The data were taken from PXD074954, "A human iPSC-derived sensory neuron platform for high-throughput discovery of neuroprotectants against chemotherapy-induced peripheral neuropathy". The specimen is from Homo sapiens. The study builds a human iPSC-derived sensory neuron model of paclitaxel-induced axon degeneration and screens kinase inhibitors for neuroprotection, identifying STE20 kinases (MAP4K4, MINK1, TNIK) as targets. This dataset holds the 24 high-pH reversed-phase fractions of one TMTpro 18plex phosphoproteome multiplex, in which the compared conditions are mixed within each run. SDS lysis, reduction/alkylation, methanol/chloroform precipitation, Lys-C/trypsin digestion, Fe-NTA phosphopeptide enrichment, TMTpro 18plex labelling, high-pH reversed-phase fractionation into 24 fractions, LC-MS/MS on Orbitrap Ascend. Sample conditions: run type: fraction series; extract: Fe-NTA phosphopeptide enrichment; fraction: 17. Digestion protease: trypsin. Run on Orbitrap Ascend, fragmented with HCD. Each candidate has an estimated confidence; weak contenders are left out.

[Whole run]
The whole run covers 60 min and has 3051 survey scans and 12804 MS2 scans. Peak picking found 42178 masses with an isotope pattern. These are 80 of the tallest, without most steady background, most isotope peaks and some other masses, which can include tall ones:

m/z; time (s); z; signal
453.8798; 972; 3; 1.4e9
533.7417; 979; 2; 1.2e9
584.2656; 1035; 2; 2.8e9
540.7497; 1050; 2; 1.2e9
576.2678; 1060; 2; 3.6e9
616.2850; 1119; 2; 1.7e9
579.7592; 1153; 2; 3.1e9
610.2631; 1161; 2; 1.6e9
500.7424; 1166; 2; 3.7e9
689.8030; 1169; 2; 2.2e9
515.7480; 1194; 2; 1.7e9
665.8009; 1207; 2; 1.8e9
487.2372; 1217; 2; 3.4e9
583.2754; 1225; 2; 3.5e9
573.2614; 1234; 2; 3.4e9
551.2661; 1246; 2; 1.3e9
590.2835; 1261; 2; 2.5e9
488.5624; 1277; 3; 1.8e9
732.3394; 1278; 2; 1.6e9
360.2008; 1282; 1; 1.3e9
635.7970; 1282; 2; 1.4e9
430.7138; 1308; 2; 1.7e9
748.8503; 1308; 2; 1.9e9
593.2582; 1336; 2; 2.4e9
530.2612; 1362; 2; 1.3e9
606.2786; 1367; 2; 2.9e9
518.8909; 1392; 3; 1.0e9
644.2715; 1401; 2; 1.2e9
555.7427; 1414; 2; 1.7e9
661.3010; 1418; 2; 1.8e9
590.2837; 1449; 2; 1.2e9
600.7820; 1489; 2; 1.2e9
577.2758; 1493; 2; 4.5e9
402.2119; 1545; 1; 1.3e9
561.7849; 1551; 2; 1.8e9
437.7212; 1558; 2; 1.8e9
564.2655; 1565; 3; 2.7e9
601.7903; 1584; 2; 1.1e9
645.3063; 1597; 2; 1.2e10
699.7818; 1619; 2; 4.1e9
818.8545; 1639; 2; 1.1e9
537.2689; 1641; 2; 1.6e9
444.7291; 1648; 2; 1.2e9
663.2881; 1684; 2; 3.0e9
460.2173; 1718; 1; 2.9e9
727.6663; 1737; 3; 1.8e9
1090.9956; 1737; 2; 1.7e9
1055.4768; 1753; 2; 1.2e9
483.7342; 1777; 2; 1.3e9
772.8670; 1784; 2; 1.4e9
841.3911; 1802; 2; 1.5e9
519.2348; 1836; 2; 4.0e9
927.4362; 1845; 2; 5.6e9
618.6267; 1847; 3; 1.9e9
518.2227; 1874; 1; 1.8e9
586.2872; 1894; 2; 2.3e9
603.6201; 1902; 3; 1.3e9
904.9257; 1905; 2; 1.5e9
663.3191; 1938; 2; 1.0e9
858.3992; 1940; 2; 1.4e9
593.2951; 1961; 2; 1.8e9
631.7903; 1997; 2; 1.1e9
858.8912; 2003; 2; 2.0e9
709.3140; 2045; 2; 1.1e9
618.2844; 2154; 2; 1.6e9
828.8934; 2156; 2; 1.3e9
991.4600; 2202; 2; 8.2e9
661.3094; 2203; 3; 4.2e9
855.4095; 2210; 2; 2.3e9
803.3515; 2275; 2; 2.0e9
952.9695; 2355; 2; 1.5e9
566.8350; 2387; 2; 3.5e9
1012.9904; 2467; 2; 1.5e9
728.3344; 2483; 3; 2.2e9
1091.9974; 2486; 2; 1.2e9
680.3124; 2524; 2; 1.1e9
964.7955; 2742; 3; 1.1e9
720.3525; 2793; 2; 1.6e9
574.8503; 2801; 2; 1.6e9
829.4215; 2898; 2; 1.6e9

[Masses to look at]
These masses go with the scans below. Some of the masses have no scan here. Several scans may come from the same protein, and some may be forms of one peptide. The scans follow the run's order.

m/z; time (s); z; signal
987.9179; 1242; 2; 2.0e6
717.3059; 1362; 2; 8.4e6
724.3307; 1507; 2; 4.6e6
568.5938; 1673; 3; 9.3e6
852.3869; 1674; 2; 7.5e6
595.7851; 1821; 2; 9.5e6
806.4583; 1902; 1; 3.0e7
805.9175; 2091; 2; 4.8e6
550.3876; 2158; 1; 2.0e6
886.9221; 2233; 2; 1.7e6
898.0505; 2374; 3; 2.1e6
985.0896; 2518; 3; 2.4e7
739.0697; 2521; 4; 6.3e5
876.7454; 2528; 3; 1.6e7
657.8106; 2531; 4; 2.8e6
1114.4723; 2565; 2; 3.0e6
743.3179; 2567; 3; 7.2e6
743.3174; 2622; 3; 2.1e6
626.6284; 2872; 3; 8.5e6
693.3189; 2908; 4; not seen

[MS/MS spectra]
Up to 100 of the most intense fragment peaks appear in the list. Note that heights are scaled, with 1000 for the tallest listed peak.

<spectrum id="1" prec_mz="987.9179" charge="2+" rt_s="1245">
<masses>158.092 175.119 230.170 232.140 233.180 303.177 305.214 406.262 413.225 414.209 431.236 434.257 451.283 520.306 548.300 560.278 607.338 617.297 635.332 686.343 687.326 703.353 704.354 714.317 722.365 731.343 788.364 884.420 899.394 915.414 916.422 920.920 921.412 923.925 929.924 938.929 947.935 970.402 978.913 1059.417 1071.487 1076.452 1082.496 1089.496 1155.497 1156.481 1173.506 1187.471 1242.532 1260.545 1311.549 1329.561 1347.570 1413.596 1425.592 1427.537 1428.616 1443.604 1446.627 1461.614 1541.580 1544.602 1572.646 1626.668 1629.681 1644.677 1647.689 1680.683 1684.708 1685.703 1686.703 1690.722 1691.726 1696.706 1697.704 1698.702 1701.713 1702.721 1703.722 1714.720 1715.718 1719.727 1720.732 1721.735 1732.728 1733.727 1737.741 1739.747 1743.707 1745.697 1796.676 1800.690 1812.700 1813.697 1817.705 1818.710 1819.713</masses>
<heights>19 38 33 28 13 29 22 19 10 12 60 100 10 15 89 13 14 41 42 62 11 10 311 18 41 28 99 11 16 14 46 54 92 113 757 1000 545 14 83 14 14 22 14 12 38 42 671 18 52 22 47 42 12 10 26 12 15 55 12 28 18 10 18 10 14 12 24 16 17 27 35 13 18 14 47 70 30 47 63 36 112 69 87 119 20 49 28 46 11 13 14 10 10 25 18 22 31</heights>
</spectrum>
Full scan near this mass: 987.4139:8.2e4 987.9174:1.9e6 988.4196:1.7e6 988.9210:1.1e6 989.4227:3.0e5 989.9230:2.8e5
Interpretation: [TMTpro]-ENSS[Phospho]PC[Carbamidomethyl]QGNGEQAGR (98%)
Protein: BEN domain-containing protein 3 (BEND3, Q5T5X7)
Peak identities: y(1) = 175.119; y(2) = 232.140; y(3) = 303.177; y(4) = 431.236; y(5) = 560.278; y(6) = 617.297; y(7) = 731.343; y(8) = 788.364; y(9) = 916.422; y(10) = 1076.452; y(11) = 1173.506; y(13) = 1427.537; y(14) = 1541.580; b(1) = 434.257; b(2) = 548.300; b(3) = 635.332; b(6) = 1059.417; b(7) = 1187.471; b(11) = 1544.602; b(13) = 1743.707; y(1)-NH3 = 158.092; y(4)-H2O = 413.225; y(4)-NH3 = 414.209; y(7)-NH3 = 714.317; y(11)-H2O = 1155.497; y(11)-NH3 = 1156.481; y(12)-H3PO4 = 1242.532; y(13)-H3PO4 = 1329.561; y(14)-H3PO4 = 1443.604; b(4)-H3PO4 = 704.354; b(7)-H3PO4 = 1089.496; b(11)-H3PO4 = 1446.627; a(1) = 406.262; a(2) = 520.306; a(3) = 607.338; precursor-H3PO4++ = 938.929; precursor-H2O++ = 978.913; tag ion = 305.214

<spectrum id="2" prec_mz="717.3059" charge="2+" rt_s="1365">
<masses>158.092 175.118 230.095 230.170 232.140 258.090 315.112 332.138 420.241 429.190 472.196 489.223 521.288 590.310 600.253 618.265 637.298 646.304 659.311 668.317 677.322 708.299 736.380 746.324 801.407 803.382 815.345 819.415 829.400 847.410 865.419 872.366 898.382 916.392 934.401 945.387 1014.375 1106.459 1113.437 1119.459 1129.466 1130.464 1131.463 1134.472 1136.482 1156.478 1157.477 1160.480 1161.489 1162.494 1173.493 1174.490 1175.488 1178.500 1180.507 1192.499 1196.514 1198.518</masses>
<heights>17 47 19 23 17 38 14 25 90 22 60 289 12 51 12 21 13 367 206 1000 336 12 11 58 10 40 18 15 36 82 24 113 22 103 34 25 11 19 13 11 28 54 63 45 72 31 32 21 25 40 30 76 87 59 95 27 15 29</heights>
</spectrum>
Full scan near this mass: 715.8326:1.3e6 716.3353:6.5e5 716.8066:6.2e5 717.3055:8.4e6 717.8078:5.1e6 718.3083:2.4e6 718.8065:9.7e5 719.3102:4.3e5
Interpretation: [TMTpro]-DTS[Phospho]QEPC[Carbamidomethyl]GR (99%)
Protein: Ankyrin-3 (ANK3, Q12955)
Peak identities: y(1) = 175.118; y(2) = 232.140; y(4) = 489.223; y(5) = 618.265; y(6) = 746.324; y(8) = 1014.375; b(1) = 420.241; b(2) = 521.288; b(5) = 945.387; y(1)-NH3 = 158.092; y(4)-NH3 = 472.196; y(5)-H2O = 600.253; y(7)-H3PO4 = 815.345; y(8)-H3PO4 = 916.392; b(3)-H3PO4 = 590.310; b(5)-H3PO4 = 847.410; precursor-H3PO4++ = 668.317; precursor-H2O++ = 708.299; PC[Carbamidomethyl]-CO internal = 230.095; PC[Carbamidomethyl] internal = 258.090; PC[Carbamidomethyl]G internal = 315.112

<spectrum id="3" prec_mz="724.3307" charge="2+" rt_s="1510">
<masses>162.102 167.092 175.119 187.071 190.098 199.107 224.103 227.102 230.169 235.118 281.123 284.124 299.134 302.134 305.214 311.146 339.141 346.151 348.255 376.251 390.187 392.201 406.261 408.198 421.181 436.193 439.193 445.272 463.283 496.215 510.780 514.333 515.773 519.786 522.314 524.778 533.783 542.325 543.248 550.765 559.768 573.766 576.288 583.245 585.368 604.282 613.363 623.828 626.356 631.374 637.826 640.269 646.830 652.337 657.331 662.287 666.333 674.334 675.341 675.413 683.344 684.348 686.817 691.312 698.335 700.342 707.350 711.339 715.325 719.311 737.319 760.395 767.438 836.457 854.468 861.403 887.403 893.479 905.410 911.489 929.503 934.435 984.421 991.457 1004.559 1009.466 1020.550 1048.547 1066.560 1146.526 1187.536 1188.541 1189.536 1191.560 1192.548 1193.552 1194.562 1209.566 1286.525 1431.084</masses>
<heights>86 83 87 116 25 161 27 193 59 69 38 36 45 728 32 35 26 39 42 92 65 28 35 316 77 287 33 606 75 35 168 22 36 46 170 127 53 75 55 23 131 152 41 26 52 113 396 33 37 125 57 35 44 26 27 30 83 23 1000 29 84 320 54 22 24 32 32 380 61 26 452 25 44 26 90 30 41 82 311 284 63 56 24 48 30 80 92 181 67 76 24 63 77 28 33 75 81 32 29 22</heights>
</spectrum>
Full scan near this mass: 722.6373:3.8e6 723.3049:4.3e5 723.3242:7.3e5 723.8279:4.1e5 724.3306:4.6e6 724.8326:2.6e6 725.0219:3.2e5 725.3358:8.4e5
Interpretation: [TMTpro]-AS[Phospho]PAPGSGHPEG (99%)
Protein: Mitochondrial import receptor subunit TOM70 (TOMM70, O94826)
Peak identities: y(3) = 302.134; y(4) = 439.193; y(5) = 496.215; y(6) = 583.245; y(7) = 640.269; y(8) = 737.319; y(10) = 905.410; b(1) = 376.251; b(2) = 543.248; b(4) = 711.339; b(8) = 1009.466; b(9) = 1146.526; b(9)++ = 573.766; b(11)++ = 686.817; y(2)-H2O = 187.071; y(3)-H2O = 284.124; y(4)-H2O = 421.181; y(8)-H2O = 719.311; y(10)-H2O = 887.403; b(2)-H3PO4 = 445.272; b(3)-H3PO4 = 542.325; b(4)-H3PO4 = 613.363; b(6)-H3PO4 = 767.438; b(7)-H3PO4 = 854.468; b(7)-H2O = 934.435; b(8)-H3PO4 = 911.489; b(8)-H2O = 991.457; b(9)-H3PO4 = 1048.547; b(9)-H3PO4++ = 524.778; b(11)-H3PO4++ = 637.826; a(1) = 348.255; a(4) = 683.344; precursor-H3PO4++ = 675.341; precursor-H2O++ = 715.325; PE-CO internal = 199.107; PE internal = 227.102; HP internal = 235.118; PGSG internal = 299.134; GSGH internal = 339.141; PGSGH internal = 436.193; tag ion = 305.214

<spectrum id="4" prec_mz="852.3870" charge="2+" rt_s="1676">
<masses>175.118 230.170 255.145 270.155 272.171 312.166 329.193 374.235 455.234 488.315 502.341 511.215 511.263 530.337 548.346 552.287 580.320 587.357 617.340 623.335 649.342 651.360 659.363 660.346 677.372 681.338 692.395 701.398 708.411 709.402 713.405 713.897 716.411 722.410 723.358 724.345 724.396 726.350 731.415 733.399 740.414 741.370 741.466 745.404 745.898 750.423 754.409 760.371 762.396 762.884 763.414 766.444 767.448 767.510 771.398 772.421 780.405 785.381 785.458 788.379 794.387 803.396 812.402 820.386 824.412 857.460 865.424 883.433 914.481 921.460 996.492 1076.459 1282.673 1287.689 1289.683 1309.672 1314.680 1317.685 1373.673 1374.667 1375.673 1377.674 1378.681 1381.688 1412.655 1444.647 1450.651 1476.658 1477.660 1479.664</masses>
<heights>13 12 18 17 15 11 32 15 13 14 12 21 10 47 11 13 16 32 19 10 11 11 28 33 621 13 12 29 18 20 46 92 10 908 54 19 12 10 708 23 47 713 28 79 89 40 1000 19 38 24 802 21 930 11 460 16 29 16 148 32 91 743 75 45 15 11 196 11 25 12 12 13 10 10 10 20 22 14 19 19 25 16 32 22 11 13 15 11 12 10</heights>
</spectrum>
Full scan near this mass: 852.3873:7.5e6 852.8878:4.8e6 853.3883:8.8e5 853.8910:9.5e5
Interpretation: [TMTpro]-S[Phospho]RGPT[Phospho]PPAM[Oxidation]GPR (99%)
Protein: MAP7 domain-containing protein 1 (MAP7D1, Q3KQU3)
Peak identities: y(1) = 175.118; y(2) = 272.171; y(3) = 329.193; y(7) = 741.370; y(10) = 1076.459; y(2)-NH3 = 255.145; y(3)-NH3 = 312.166; y(6)-CH4SO = 580.320; y(7)-CH4SO = 677.372; y(7)-NH3 = 724.345; y(8)-H3PO4 = 824.412; y(9)-H3PO4 = 921.460; b(2)-H3PO4 = 530.337; b(3)-H3PO4 = 587.357; b(5)-H3PO4 = 865.424; precursor-H3PO4++ = 803.396; precursor-CH4SO++ = 820.386

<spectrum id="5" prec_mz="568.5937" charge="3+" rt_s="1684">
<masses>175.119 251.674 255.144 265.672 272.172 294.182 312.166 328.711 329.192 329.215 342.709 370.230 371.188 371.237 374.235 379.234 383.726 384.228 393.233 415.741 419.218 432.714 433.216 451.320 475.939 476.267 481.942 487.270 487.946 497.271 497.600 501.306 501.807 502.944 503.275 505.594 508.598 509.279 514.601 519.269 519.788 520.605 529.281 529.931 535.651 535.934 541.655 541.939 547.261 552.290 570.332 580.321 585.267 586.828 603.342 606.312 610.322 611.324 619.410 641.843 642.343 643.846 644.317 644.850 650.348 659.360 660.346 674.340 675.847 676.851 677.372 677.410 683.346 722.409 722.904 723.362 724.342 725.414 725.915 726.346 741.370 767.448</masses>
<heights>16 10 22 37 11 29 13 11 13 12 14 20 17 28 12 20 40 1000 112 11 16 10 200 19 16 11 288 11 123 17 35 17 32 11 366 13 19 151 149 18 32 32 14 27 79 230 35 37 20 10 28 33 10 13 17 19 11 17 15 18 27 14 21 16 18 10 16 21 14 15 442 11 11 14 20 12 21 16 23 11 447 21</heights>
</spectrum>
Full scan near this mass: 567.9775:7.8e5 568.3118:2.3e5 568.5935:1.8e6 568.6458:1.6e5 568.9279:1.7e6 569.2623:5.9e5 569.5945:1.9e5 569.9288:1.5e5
The same neutral mass as scan 4, at another charge and at about the same time. Shared peaks include scan 4's y(1), y(2), y(3) and y(7).
Interpretation: [TMTpro]-S[Phospho]RGPT[Phospho]PPAM[Oxidation]GPR (99%)
Protein: MAP7 domain-containing protein 1 (MAP7D1, Q3KQU3)
Peak identities: y(1) = 175.119; y(2) = 272.172; y(3) = 329.192; y(5) = 547.261; y(6) = 644.317; y(7) = 741.370; y(7)++ = 371.188; y(2)-NH3 = 255.144; y(3)-NH3 = 312.166; y(6)-CH4SO = 580.321; y(7)-CH4SO = 677.372; y(7)-NH3 = 724.342; b(2)-H3PO4++ = 265.672; b(3)-H3PO4++ = 294.182; b(4)-H3PO4++ = 342.709; b(5)-H3PO4++ = 433.216; precursor-H3PO4+++ = 535.934

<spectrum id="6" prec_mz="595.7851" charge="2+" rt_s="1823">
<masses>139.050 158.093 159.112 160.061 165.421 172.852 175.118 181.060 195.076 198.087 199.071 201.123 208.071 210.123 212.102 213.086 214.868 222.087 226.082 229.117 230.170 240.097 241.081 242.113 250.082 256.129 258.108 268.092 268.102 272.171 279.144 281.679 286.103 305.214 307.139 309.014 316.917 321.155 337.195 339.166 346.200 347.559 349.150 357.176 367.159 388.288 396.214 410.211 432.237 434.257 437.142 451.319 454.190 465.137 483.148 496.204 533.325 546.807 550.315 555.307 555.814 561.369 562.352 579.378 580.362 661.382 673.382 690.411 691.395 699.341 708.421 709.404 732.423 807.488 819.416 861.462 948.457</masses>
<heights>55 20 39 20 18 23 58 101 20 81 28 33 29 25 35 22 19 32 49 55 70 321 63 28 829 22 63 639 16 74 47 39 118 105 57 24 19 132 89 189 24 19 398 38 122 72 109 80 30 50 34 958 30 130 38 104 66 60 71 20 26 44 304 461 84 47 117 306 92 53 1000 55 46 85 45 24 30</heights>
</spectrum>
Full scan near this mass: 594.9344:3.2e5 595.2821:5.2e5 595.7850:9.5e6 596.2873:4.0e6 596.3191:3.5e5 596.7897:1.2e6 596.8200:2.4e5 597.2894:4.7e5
Interpretation: [Acetyl]-SS[Phospho]SVEQK[TMTpro] (55%) / [Acetyl]-S[Phospho]SSVEQK[TMTpro] (35%) / [Acetyl]-SSS[Phospho]VEQK[TMTpro] (10%)
Too few site-determining ions to place the modification firmly.
Protein: PHD finger protein 6 (PHF6, Q8IWS0)
Peak identities for the leading candidate: y(1) = 451.319; y(2) = 579.378; y(3) = 708.421; y(4) = 807.488; b(4) = 483.148; y(2)-H2O = 561.369; y(2)-NH3 = 562.352; y(3)-H2O = 690.411; y(3)-NH3 = 691.395; b(2)-H3PO4 = 199.071; b(3)-H3PO4 = 286.103; b(4)-H2O = 465.137; VEQ-H2O internal = 339.166; VEQ internal = 357.176; tag ion = 305.214

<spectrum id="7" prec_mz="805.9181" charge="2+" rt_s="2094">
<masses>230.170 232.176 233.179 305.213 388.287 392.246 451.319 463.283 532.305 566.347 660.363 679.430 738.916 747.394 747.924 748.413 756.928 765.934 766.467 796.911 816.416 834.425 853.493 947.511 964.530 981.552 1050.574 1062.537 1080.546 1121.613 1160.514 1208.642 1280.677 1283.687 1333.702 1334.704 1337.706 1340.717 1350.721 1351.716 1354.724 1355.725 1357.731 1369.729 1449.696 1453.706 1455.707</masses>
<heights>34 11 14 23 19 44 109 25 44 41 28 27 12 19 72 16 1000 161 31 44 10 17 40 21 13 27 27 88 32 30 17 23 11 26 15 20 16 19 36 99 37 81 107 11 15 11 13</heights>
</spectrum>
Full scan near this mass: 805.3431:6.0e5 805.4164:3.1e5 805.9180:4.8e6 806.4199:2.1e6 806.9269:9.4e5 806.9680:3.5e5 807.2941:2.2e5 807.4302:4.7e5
Interpretation: [TMTpro]-SAS[Phospho]QSSLDK[TMTpro] (99%)
Protein: C-Jun-amino-terminal kinase-interacting protein 4 (SPAG9, O60271)
Peak identities: y(1) = 451.319; y(2) = 566.347; y(3) = 679.430; y(4) = 766.467; y(5) = 853.493; y(6) = 981.552; b(1) = 392.246; b(2) = 463.283; b(8) = 1160.514; y(6)-NH3 = 964.530; y(7)-H3PO4 = 1050.574; y(8)-H3PO4 = 1121.613; b(3)-H3PO4 = 532.305; b(4)-H3PO4 = 660.363; b(5)-H3PO4 = 747.394; b(6)-H3PO4 = 834.425; b(7)-H3PO4 = 947.511; b(8)-H3PO4 = 1062.537; precursor-H3PO4++ = 756.928; precursor-H2O++ = 796.911; tag ion = 305.213

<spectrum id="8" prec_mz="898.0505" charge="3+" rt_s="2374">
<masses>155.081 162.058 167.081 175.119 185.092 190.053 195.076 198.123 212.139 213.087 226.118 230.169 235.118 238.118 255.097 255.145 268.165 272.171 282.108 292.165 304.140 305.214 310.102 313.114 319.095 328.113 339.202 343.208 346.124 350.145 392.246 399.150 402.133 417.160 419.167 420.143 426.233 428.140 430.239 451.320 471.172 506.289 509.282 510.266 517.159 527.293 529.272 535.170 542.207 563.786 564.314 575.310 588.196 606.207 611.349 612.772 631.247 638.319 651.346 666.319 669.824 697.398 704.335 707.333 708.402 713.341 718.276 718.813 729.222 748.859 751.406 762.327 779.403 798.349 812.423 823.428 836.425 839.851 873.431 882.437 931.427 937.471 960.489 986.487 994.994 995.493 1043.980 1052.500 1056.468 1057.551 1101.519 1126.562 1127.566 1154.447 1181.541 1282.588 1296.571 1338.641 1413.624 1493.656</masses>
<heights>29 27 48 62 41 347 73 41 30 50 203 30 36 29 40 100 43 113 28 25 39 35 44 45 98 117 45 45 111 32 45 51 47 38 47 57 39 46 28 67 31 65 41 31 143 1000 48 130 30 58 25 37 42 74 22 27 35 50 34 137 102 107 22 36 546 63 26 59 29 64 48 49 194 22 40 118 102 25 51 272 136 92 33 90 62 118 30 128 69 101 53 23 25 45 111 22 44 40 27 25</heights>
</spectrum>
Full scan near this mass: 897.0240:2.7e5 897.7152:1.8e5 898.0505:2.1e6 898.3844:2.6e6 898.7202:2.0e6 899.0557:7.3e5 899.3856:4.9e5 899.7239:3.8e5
Interpretation: [TMTpro]-SNC[Carbamidomethyl]LGTDEDS[Phospho]QDSSDGIPSAPR (99%)
Protein: Histone acetyltransferase KAT5 (KAT5, Q92993)
Peak identities: y(1) = 175.119; y(2) = 272.171; y(3) = 343.208; y(4) = 430.239; y(5) = 527.293; y(7) = 697.398; y(8) = 812.423; y(10) = 986.487; y(11) = 1101.519; b(1) = 392.246; b(2) = 506.289; b(3) = 666.319; b(4) = 779.403; b(5) = 836.425; b(6) = 937.471; b(7) = 1052.500; b(8) = 1181.541; b(9) = 1296.571; y(2)-NH3 = 255.145; y(5)-H2O = 509.282; y(5)-NH3 = 510.266; y(9)-NH3 = 882.437; y(14)-H3PO4 = 1413.624; b(11)-H3PO4 = 1493.656; a(3) = 638.319; a(4) = 751.406; GIP internal = 268.165; TDE-H2O internal = 328.113; TDE internal = 346.124; tag ion = 305.214

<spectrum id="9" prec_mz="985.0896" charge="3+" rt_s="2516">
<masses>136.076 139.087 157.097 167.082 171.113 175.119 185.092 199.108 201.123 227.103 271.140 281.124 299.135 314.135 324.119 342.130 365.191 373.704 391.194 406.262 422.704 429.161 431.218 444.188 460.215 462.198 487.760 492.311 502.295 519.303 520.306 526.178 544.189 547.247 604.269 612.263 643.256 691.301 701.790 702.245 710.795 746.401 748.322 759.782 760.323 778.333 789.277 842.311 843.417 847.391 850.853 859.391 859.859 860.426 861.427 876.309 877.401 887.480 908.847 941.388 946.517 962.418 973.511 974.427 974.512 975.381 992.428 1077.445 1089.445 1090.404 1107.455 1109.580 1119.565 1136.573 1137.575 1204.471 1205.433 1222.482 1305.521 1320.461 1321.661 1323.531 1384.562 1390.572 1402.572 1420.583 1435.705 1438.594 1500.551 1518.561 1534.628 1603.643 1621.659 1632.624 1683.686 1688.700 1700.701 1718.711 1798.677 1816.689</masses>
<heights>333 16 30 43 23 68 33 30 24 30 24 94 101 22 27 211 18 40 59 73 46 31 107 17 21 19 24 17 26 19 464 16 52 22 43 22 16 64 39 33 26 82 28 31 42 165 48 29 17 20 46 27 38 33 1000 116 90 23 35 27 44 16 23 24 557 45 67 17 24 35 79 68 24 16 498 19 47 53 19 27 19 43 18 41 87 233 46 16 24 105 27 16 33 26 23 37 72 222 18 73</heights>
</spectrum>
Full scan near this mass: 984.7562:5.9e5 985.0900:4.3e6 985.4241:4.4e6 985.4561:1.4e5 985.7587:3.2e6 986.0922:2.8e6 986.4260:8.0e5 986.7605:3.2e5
Interpretation: [TMTpro]-TNPEDIYPSNPTDDDVSSGSS[Phospho]SER (80%) / [TMTpro]-TNPEDIYPSNPTDDDVSSGS[Phospho]SSER (15%)
Too few site-determining ions to place the modification firmly.
Protein: CD44 antigen (CD44, P16070)
Peak identities for the leading candidate: y(1) = 175.119; y(3) = 391.194; y(6) = 702.245; y(7) = 789.277; y(8) = 876.309; y(9) = 975.381; y(10) = 1090.404; y(11) = 1205.433; y(12) = 1320.461; y(14) = 1518.561; y(14)++ = 759.782; y(17) = 1816.689; y(17)++ = 908.847; b(1) = 406.262; b(2) = 520.306; b(4) = 746.401; b(5) = 861.427; b(6) = 974.512; b(7) = 1137.575; b(9) = 1321.661; b(10) = 1435.705; y(4)-H3PO4 = 460.215; y(5)-H3PO4 = 547.247; y(6)-H3PO4 = 604.269; y(7)-H3PO4 = 691.301; y(8)-H3PO4 = 778.333; y(9)-H3PO4 = 877.401; y(10)-H3PO4 = 992.428; y(11)-H3PO4 = 1107.455; y(12)-H3PO4 = 1222.482; y(13)-H3PO4 = 1323.531; y(14)-H3PO4 = 1420.583; y(14)-H2O = 1500.551; y(14)-H3PO4++ = 710.795; y(15)-H3PO4 = 1534.628; y(16)-H3PO4 = 1621.659; y(17)-H3PO4 = 1718.711; y(17)-H2O = 1798.677; y(17)-H3PO4++ = 859.859; y(18)-H3PO4++ = 941.388; b(2)-H2O = 502.295; b(5)-H2O = 843.417; b(7)-H2O = 1119.565; a(2) = 492.311; a(6) = 946.517; a(7) = 1109.580; PS-CO internal = 157.097; PS-H2O internal = 167.082; PT-CO internal = 171.113; PS internal = 185.092; PT internal = 199.108; PE internal = 227.103; PSN-H2O internal = 281.124; PSN internal = 299.135; PTD internal = 314.135; PED-H2O internal = 324.119; PED internal = 342.130; PTDD internal = 429.161; YPSN internal = 462.198; PTDDD internal = 544.189; PSNPTD internal = 612.263; PTDDDV internal = 643.256; Y immonium = 136.076

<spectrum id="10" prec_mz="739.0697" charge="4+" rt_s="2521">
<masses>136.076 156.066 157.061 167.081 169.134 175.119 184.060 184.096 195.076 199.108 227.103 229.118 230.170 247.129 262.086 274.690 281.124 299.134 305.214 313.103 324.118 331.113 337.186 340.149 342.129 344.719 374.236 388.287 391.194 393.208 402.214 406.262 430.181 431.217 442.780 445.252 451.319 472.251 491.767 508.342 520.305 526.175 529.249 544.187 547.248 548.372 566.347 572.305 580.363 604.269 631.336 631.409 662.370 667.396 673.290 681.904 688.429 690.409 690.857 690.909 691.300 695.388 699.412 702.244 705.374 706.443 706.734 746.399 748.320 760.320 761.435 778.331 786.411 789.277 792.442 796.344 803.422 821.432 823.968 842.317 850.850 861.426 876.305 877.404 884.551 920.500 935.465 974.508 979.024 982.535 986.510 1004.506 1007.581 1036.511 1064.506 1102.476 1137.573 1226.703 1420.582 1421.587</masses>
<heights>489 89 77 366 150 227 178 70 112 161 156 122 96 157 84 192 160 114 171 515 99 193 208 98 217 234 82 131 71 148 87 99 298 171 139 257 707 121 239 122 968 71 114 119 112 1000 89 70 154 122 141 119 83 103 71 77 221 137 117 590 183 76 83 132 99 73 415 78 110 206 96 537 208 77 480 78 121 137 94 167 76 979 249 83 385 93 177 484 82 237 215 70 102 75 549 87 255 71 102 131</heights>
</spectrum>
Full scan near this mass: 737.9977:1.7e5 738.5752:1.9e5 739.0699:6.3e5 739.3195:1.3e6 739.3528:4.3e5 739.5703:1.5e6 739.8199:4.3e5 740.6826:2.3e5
Interpretation: [TMTpro]-TNPEDIYPSNPTDDDVSSGSS[Phospho]SER (55%) / [TMTpro]-TNPEDIYPSNPTDDDVSSGS[Phospho]SSER (40%)
Too few site-determining ions to place the modification firmly.
Protein: CD44 antigen (CD44, P16070)
Peak identities for the leading candidate: y(1) = 175.119; y(3) = 391.194; y(6) = 702.244; y(7) = 789.277; y(8) = 876.305; b(1) = 406.262; b(2) = 520.305; b(4) = 746.399; b(5) = 861.426; b(6) = 974.508; b(7) = 1137.573; y(5)-H3PO4 = 547.248; y(6)-H3PO4 = 604.269; y(7)-H3PO4 = 691.300; y(8)-H3PO4 = 778.331; y(9)-H3PO4 = 877.404; y(14)-H3PO4 = 1420.582; PSN-H2O internal = 281.124; PSN internal = 299.134; PED-H2O internal = 324.118; PED internal = 342.129; PTDDD internal = 544.187; Y immonium = 136.076; tag ion = 305.214; y(14)-H3PO4 M+1 = 1421.587

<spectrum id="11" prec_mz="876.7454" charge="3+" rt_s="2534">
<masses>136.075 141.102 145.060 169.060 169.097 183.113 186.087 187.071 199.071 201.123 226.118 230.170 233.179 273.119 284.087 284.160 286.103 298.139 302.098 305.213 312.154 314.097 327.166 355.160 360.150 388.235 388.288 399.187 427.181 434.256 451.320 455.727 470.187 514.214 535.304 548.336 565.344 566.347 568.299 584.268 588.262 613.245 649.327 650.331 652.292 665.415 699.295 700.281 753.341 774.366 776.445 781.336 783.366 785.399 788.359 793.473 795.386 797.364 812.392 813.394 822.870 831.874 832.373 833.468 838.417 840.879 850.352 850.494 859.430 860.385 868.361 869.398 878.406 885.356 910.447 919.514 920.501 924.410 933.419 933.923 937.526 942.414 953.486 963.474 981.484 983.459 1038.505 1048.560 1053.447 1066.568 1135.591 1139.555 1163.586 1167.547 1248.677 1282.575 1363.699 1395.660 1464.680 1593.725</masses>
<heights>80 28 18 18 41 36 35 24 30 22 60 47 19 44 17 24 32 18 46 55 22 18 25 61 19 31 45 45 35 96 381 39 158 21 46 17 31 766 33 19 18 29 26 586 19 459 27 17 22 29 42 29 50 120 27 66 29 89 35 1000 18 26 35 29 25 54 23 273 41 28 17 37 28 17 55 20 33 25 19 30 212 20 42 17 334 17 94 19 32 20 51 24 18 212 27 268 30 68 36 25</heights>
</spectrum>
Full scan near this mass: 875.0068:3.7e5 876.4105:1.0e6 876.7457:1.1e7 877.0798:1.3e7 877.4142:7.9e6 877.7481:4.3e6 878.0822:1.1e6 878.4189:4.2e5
Interpretation: [TMTpro]-ETDYPAGEDLS[Phospho]ESGQVDK[TMTpro] (99%)
Protein: C-Jun-amino-terminal kinase-interacting protein 4 (SPAG9, O60271)
Peak identities: y(1) = 451.320; y(2) = 566.347; y(3) = 665.415; y(4) = 793.473; y(5) = 850.494; y(6) = 937.526; y(7) = 1066.568; b(1) = 434.256; b(2) = 535.304; b(3) = 650.331; b(4) = 813.394; b(5) = 910.447; b(6) = 981.484; b(7) = 1038.505; b(8) = 1167.547; b(9) = 1282.575; b(10) = 1395.660; y(2)-H2O = 548.336; y(4)-NH3 = 776.445; y(4)-H2O++ = 388.235; y(5)-NH3 = 833.468; y(6)-H2O = 919.514; y(6)-NH3 = 920.501; y(7)-H2O = 1048.560; y(8)-H3PO4 = 1135.591; y(8)-H3PO4++ = 568.299; y(9)-H3PO4 = 1248.677; y(10)-H3PO4 = 1363.699; y(14)-H3PO4++ = 859.430; b(4)-H2O = 795.386; b(6)-H2O = 963.474; b(11)-H3PO4 = 1464.680; b(12)-H3PO4 = 1593.725; a(4) = 785.399; a(6) = 953.486; a(8) = 1139.555; PA-CO internal = 141.102; SG internal = 145.060; GE-H2O internal = 169.060; PA internal = 169.097; GQ internal = 186.087; GE internal = 187.071; PAG internal = 226.118; SGQ internal = 273.119; GED-H2O internal = 284.087; GED internal = 302.098; PAGE internal = 355.160; PAGED internal = 470.187; Y immonium = 136.075; tag ion = 305.213

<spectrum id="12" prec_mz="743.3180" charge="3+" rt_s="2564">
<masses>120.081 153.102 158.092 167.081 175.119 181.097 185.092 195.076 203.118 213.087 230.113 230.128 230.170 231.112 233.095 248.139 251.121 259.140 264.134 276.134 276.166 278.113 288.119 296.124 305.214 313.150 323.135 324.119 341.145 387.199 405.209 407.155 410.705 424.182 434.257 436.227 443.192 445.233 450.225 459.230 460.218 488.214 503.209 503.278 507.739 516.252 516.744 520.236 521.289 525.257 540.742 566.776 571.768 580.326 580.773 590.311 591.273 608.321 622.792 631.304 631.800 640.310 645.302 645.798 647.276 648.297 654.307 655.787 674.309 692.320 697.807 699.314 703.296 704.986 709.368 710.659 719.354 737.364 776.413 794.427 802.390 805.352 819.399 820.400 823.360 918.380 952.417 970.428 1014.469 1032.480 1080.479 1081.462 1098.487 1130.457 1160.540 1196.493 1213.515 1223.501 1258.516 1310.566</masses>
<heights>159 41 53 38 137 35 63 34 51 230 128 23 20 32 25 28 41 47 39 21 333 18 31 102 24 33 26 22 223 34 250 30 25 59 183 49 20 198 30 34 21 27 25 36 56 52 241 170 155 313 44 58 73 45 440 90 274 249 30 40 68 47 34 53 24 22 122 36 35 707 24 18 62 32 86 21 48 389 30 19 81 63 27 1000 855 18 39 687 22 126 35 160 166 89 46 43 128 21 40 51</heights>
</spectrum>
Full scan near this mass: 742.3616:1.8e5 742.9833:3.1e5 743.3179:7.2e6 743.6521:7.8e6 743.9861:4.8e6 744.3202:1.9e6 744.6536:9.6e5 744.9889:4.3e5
Interpretation: [TMTpro]-ESSET[Phospho]PDQFMTADETR (99%)
Protein: CD44 antigen (CD44, P16070)
Peak identities: y(1) = 175.119; y(2) = 276.166; y(3) = 405.209; y(4) = 520.236; y(5) = 591.273; y(6) = 692.320; y(7) = 823.360; y(8) = 970.428; y(9) = 1098.487; y(10) = 1213.515; y(11) = 1310.566; y(11)++ = 655.787; b(1) = 434.257; b(2) = 521.289; b(3) = 608.321; b(4) = 737.364; b(5) = 918.380; b(7) = 1130.457; b(8) = 1258.516; y(1)-NH3 = 158.092; y(2)-NH3 = 259.140; y(3)-H2O = 387.199; y(4)-NH3 = 503.209; y(6)-H2O = 674.309; y(7)-H2O = 805.352; y(8)-H2O = 952.417; y(9)-H2O = 1080.479; y(9)-NH3 = 1081.462; y(9)-H2O++ = 540.742; y(10)-NH3 = 1196.493; y(11)-NH3++ = 647.276; b(2)-H2O = 503.278; b(3)-H2O = 590.311; b(4)-H2O = 719.354; b(5)-H3PO4 = 820.400; b(7)-H3PO4 = 1032.480; b(8)-H3PO4 = 1160.540; a(3) = 580.326; a(4) = 709.368; precursor-H3PO4+++ = 710.659; PD-CO internal = 185.092; PD internal = 213.087; MT internal = 233.095; QF-CO internal = 248.139; QF internal = 276.134; TAD internal = 288.119; PDQ internal = 341.145; PDQF internal = 488.214; F immonium = 120.081; tag ion = 305.214

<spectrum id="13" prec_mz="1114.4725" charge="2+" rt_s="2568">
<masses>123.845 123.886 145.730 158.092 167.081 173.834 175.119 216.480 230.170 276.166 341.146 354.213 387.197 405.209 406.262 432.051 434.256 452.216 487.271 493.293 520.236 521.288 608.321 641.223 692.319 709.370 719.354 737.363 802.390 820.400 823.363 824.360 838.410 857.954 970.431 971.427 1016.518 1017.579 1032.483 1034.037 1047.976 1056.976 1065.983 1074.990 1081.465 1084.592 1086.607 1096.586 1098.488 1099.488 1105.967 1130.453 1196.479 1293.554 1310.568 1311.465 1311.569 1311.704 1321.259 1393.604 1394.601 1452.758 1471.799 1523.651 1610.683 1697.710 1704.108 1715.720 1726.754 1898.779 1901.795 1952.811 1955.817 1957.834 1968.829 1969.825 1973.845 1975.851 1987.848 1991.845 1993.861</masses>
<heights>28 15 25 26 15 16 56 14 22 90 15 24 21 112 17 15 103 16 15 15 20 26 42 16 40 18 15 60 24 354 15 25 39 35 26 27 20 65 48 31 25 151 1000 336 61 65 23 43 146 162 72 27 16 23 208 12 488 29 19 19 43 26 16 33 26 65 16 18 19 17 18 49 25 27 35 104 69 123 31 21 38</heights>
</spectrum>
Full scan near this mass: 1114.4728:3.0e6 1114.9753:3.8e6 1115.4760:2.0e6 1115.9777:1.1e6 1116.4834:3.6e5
Same neutral mass as scan 12, at another charge and at about the same time. Shared peaks include that scan's y(2), y(3), y(4), y(6), y(7), y(8), y(9) and y(11).
Interpretation: [TMTpro]-ESSET[Phospho]PDQFMTADETR (99%)
Protein: CD44 antigen (CD44, P16070)
Peak identities: y(1) = 175.119; y(2) = 276.166; y(3) = 405.209; y(4) = 520.236; y(6) = 692.319; y(7) = 823.363; y(8) = 970.431; y(9) = 1098.488; y(11) = 1310.568; b(1) = 434.256; b(2) = 521.288; b(3) = 608.321; b(4) = 737.363; b(7) = 1130.453; y(1)-NH3 = 158.092; y(3)-H2O = 387.197; y(9)-NH3 = 1081.465; y(10)-NH3 = 1196.479; y(12)-H3PO4 = 1393.604; b(4)-H2O = 719.354; b(5)-H3PO4 = 820.400; b(7)-H3PO4 = 1032.483; a(1) = 406.262; a(2) = 493.293; a(4) = 709.370; precursor-NH3++ = 1105.967; PDQ internal = 341.146; y(8) M+1 = 971.427; y(9) M+1 = 1099.488

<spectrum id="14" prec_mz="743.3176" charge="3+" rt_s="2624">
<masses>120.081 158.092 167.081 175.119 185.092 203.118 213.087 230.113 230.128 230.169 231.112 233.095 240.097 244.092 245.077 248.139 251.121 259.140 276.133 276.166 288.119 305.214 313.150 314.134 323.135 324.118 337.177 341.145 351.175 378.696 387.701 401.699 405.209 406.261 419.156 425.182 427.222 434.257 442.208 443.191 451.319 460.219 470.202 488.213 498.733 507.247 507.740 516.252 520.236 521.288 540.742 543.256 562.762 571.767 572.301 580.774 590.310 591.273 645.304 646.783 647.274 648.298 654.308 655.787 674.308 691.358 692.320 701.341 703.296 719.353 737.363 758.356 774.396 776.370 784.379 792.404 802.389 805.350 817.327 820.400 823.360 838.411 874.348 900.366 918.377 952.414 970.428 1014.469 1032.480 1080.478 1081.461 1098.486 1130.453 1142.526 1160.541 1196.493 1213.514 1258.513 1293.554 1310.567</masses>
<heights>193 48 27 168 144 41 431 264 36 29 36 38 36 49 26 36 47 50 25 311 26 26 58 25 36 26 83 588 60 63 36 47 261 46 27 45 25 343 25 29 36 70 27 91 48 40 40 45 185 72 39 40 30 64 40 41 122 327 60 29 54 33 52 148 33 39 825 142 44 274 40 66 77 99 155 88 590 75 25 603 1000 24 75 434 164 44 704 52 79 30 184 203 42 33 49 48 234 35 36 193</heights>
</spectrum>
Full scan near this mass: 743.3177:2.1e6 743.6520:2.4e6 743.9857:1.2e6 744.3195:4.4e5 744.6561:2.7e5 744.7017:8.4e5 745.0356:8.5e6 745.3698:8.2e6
Same neutral mass as scan 13, in a different charge state. A modification may sit on another residue here, which would move the fragments between the two sites. The peaks in common include scan 13's y(2), y(3), y(4), y(6), y(7), y(8), y(9) and y(11).
Interpretation: [TMTpro]-ESS[Phospho]ETPDQFMTADETR (70%) / [TMTpro]-ES[Phospho]SETPDQFMTADETR (20%) / [TMTpro]-ESSET[Phospho]PDQFMTADETR (5%)
Too few site-determining ions to place the modification firmly.
Protein: CD44 antigen (CD44, P16070)
Peak identities for the leading candidate: y(1) = 175.119; y(2) = 276.166; y(3) = 405.209; y(4) = 520.236; y(5) = 591.273; y(6) = 692.320; y(7) = 823.360; y(8) = 970.428; y(9) = 1098.486; y(10) = 1213.514; y(11) = 1310.567; y(11)++ = 655.787; b(1) = 434.257; b(2) = 521.288; b(4) = 817.327; b(5) = 918.377; b(7) = 1130.453; b(8) = 1258.513; y(1)-NH3 = 158.092; y(2)-NH3 = 259.140; y(6)-H2O = 674.308; y(7)-H2O = 805.350; y(8)-H2O = 952.414; y(9)-H2O = 1080.478; y(9)-NH3 = 1081.461; y(9)-H2O++ = 540.742; y(10)-NH3 = 1196.493; y(11)-H2O++ = 646.783; y(11)-NH3++ = 647.274; b(3)-H3PO4 = 590.310; b(4)-H3PO4 = 719.353; b(5)-H3PO4 = 820.400; b(5)-H2O = 900.366; b(7)-H3PO4 = 1032.480; b(8)-H3PO4 = 1160.541; a(1) = 406.261; PD-CO internal = 185.092; PD internal = 213.087; MT internal = 233.095; DQ internal = 244.092; DE internal = 245.077; QF-CO internal = 248.139; QF internal = 276.133; TAD internal = 288.119; TPD internal = 314.134; PDQ internal = 341.145; MTAD internal = 419.156; PDQF internal = 488.213; F immonium = 120.081; tag ion = 305.214

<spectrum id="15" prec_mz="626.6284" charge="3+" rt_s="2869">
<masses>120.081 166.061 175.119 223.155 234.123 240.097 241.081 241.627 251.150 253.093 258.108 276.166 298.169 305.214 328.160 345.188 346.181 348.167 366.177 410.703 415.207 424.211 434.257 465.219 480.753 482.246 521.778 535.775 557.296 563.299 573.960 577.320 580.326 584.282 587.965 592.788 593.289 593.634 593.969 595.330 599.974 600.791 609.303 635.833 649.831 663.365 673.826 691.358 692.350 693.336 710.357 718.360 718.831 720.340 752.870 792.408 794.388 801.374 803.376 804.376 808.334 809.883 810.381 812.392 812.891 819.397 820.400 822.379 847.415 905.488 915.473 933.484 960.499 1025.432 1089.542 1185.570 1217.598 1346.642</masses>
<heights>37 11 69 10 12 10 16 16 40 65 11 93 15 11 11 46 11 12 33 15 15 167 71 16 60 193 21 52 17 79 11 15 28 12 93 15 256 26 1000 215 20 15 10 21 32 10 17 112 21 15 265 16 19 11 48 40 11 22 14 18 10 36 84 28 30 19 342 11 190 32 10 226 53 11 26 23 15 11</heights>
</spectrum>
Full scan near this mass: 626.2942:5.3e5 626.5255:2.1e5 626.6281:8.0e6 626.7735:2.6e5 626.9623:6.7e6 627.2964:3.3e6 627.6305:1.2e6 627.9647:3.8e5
Interpretation: [TMTpro]-EEQELHDIHS[Phospho]TR (99%)
Protein: Neuronal membrane glycoprotein M6-a (GPM6A, P51674)
Peak identities: y(1) = 175.119; y(2) = 276.166; y(6) = 808.334; b(1) = 434.257; b(2) = 563.299; b(3) = 691.358; b(4) = 820.400; b(5) = 933.484; b(6)++ = 535.775; b(7) = 1185.570; b(7)++ = 593.289; b(8)++ = 649.831; b(9)++ = 718.360; y(3)-H3PO4 = 345.188; y(4)-H3PO4 = 482.246; y(4)-H3PO4++ = 241.627; y(5)-H3PO4 = 595.330; y(5)-H3PO4++ = 298.169; y(6)-H3PO4 = 710.357; y(7)-H3PO4 = 847.415; y(7)-H3PO4++ = 424.211; y(8)-H3PO4 = 960.499; y(8)-H3PO4++ = 480.753; y(9)-H3PO4 = 1089.542; y(10)-H3PO4 = 1217.598; y(10)-H3PO4++ = 609.303; y(11)-H3PO4 = 1346.642; y(11)-H3PO4++ = 673.826; b(4)-NH3 = 803.376; b(5)-H2O = 915.473; b(7)-H2O++ = 584.282; b(10)-H3PO4++ = 752.870; a(3) = 663.365; a(4) = 792.408; a(5) = 905.488; precursor-H3PO4+++ = 593.969; LH-CO internal = 223.155; EQ-H2O internal = 240.097; LH internal = 251.150; HD internal = 253.093; EQ internal = 258.108; LHD internal = 366.177; tag ion = 305.214

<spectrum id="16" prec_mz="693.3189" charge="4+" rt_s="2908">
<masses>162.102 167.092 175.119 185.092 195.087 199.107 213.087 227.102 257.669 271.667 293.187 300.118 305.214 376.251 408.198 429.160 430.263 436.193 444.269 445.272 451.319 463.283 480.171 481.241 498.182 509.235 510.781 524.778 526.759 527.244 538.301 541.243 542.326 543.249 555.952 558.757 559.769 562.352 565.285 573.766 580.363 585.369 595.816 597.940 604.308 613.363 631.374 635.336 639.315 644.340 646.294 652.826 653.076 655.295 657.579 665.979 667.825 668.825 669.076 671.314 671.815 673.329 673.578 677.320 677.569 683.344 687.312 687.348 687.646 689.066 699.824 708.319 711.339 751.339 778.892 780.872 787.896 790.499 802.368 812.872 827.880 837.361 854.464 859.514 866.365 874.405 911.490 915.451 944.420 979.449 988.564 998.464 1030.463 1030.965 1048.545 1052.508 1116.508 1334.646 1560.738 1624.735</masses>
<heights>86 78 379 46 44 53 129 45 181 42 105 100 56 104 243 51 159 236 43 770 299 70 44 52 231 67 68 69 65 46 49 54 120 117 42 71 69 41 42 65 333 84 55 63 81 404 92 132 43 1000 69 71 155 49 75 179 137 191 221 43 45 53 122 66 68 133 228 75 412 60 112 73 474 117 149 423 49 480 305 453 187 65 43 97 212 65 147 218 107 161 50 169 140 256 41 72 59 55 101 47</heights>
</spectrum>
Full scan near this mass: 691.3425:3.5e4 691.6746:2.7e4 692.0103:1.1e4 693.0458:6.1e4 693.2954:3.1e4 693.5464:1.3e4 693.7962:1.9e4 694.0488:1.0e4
Against scan 3, this peptide measures about 1322.60 Da heavier. Recurring here: that scan's b(1), b(2), b(4) and b(9)++. Moved by the same mass: scan 3's y(3) to 1624.735 (y(15) here).
Interpretation: [TMTpro]-AS[Phospho]PAPGSGHPEGPGAHLDM[Oxidation]NSLDR (99%)
Protein: Mitochondrial import receptor subunit TOM70 (TOMM70, O94826)
Peak identities: y(1) = 175.119; y(5) = 604.308; y(6) = 751.339; y(7) = 866.365; y(8) = 979.449; y(9) = 1116.508; y(9)++ = 558.757; y(12)++ = 671.314; y(13)++ = 699.824; y(15) = 1624.735; y(15)++ = 812.872; y(20)++ = 1030.463; y(20)+++ = 687.312; b(1) = 376.251; b(2) = 543.249; b(4) = 711.339; b(9)++ = 573.766; b(15)++ = 827.880; b(16)+++ = 597.940; y(7)-CH4SO = 802.368; y(8)-CH4SO = 915.451; y(9)-CH4SO = 1052.508; y(9)-CH4SO++ = 526.759; y(12)-CH4SO++ = 639.315; y(13)-CH4SO = 1334.646; y(13)-CH4SO++ = 667.825; y(15)-CH4SO = 1560.738; y(15)-CH4SO++ = 780.872; y(18)-H2O++ = 944.420; y(20)-CH4SO++ = 998.464; b(2)-H3PO4 = 445.272; b(3)-H3PO4 = 542.326; b(4)-H3PO4 = 613.363; b(7)-H3PO4 = 854.464; b(8)-H3PO4 = 911.490; b(9)-H3PO4 = 1048.545; b(9)-H3PO4++ = 524.778; b(15)-H3PO4++ = 778.892; a(4) = 683.344; precursor-H3PO4++++ = 668.825; precursor-CH4SO++++ = 677.320; precursor-NH3++++ = 689.066; PGSGH internal = 436.193; PEGPGA internal = 509.235; tag ion = 305.214; precursor-H3PO4++++ M+1 = 669.076; y(12)++ M+1 = 671.815; precursor-CH4SO++++ M+1 = 677.569; y(20)+++ M+1 = 687.646; y(20)++ M+1 = 1030.965

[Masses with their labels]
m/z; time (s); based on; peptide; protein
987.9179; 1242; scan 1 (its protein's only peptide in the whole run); [TMTpro]-ENSS[Phospho]PC[Carbamidomethyl]QGNGEQAGR; BEND3 (rests on one peptide)
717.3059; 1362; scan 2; [TMTpro]-DTS[Phospho]QEPC[Carbamidomethyl]GR; ANK3
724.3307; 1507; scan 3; [TMTpro]-AS[Phospho]PAPGSGHPEG; TOMM70
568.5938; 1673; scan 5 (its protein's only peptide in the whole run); [TMTpro]-S[Phospho]RGPT[Phospho]PPAM[Oxidation]GPR; MAP7D1 (rests on one peptide)
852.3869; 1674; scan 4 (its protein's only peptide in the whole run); [TMTpro]-S[Phospho]RGPT[Phospho]PPAM[Oxidation]GPR; MAP7D1 (rests on one peptide)
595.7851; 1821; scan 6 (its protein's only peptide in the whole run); [Acetyl]-SS[Phospho]SVEQK[TMTpro] (site uncertain); PHF6 (rests on one peptide)
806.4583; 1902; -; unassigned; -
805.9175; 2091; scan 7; [TMTpro]-SAS[Phospho]QSSLDK[TMTpro]; SPAG9
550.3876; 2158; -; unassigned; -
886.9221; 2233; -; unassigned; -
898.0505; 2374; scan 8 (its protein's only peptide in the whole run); [TMTpro]-SNC[Carbamidomethyl]LGTDEDS[Phospho]QDSSDGIPSAPR; KAT5 (rests on one peptide)
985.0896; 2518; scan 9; [TMTpro]-TNPEDIYPSNPTDDDVSSGSS[Phospho]SER (site uncertain); CD44
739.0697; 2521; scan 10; [TMTpro]-TNPEDIYPSNPTDDDVSSGSS[Phospho]SER (site uncertain); CD44
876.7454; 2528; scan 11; [TMTpro]-ETDYPAGEDLS[Phospho]ESGQVDK[TMTpro]; SPAG9
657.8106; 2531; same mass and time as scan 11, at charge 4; [TMTpro]-ETDYPAGEDLS[Phospho]ESGQVDK[TMTpro]; SPAG9
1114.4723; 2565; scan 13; [TMTpro]-ESSET[Phospho]PDQFMTADETR; CD44
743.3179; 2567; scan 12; [TMTpro]-ESSET[Phospho]PDQFMTADETR; CD44
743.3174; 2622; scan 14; [TMTpro]-ESS[Phospho]ETPDQFMTADETR (site uncertain); CD44
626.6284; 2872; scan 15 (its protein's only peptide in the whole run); [TMTpro]-EEQELHDIHS[Phospho]TR; GPM6A (rests on one peptide)
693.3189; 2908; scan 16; [TMTpro]-AS[Phospho]PAPGSGHPEGPGAHLDM[Oxidation]NSLDR; TOMM70

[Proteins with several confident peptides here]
- Scans 3 and 16: 2 peptides of Mitochondrial import receptor subunit TOM70 (TOMM70, O94826). These scans cover residues 90-113 of its 608 residues.
- Scans 7 and 11: 2 peptides of C-Jun-amino-terminal kinase-interacting protein 4 (SPAG9, O60271). These scans cover residues 728-736 and 803-820 of its 1321 residues.
- Scans 9, 10, 12, 13 and 14: 2 peptides of CD44 antigen (CD44, P16070). These scans cover residues 163-186 and 716-731 of its 742 residues.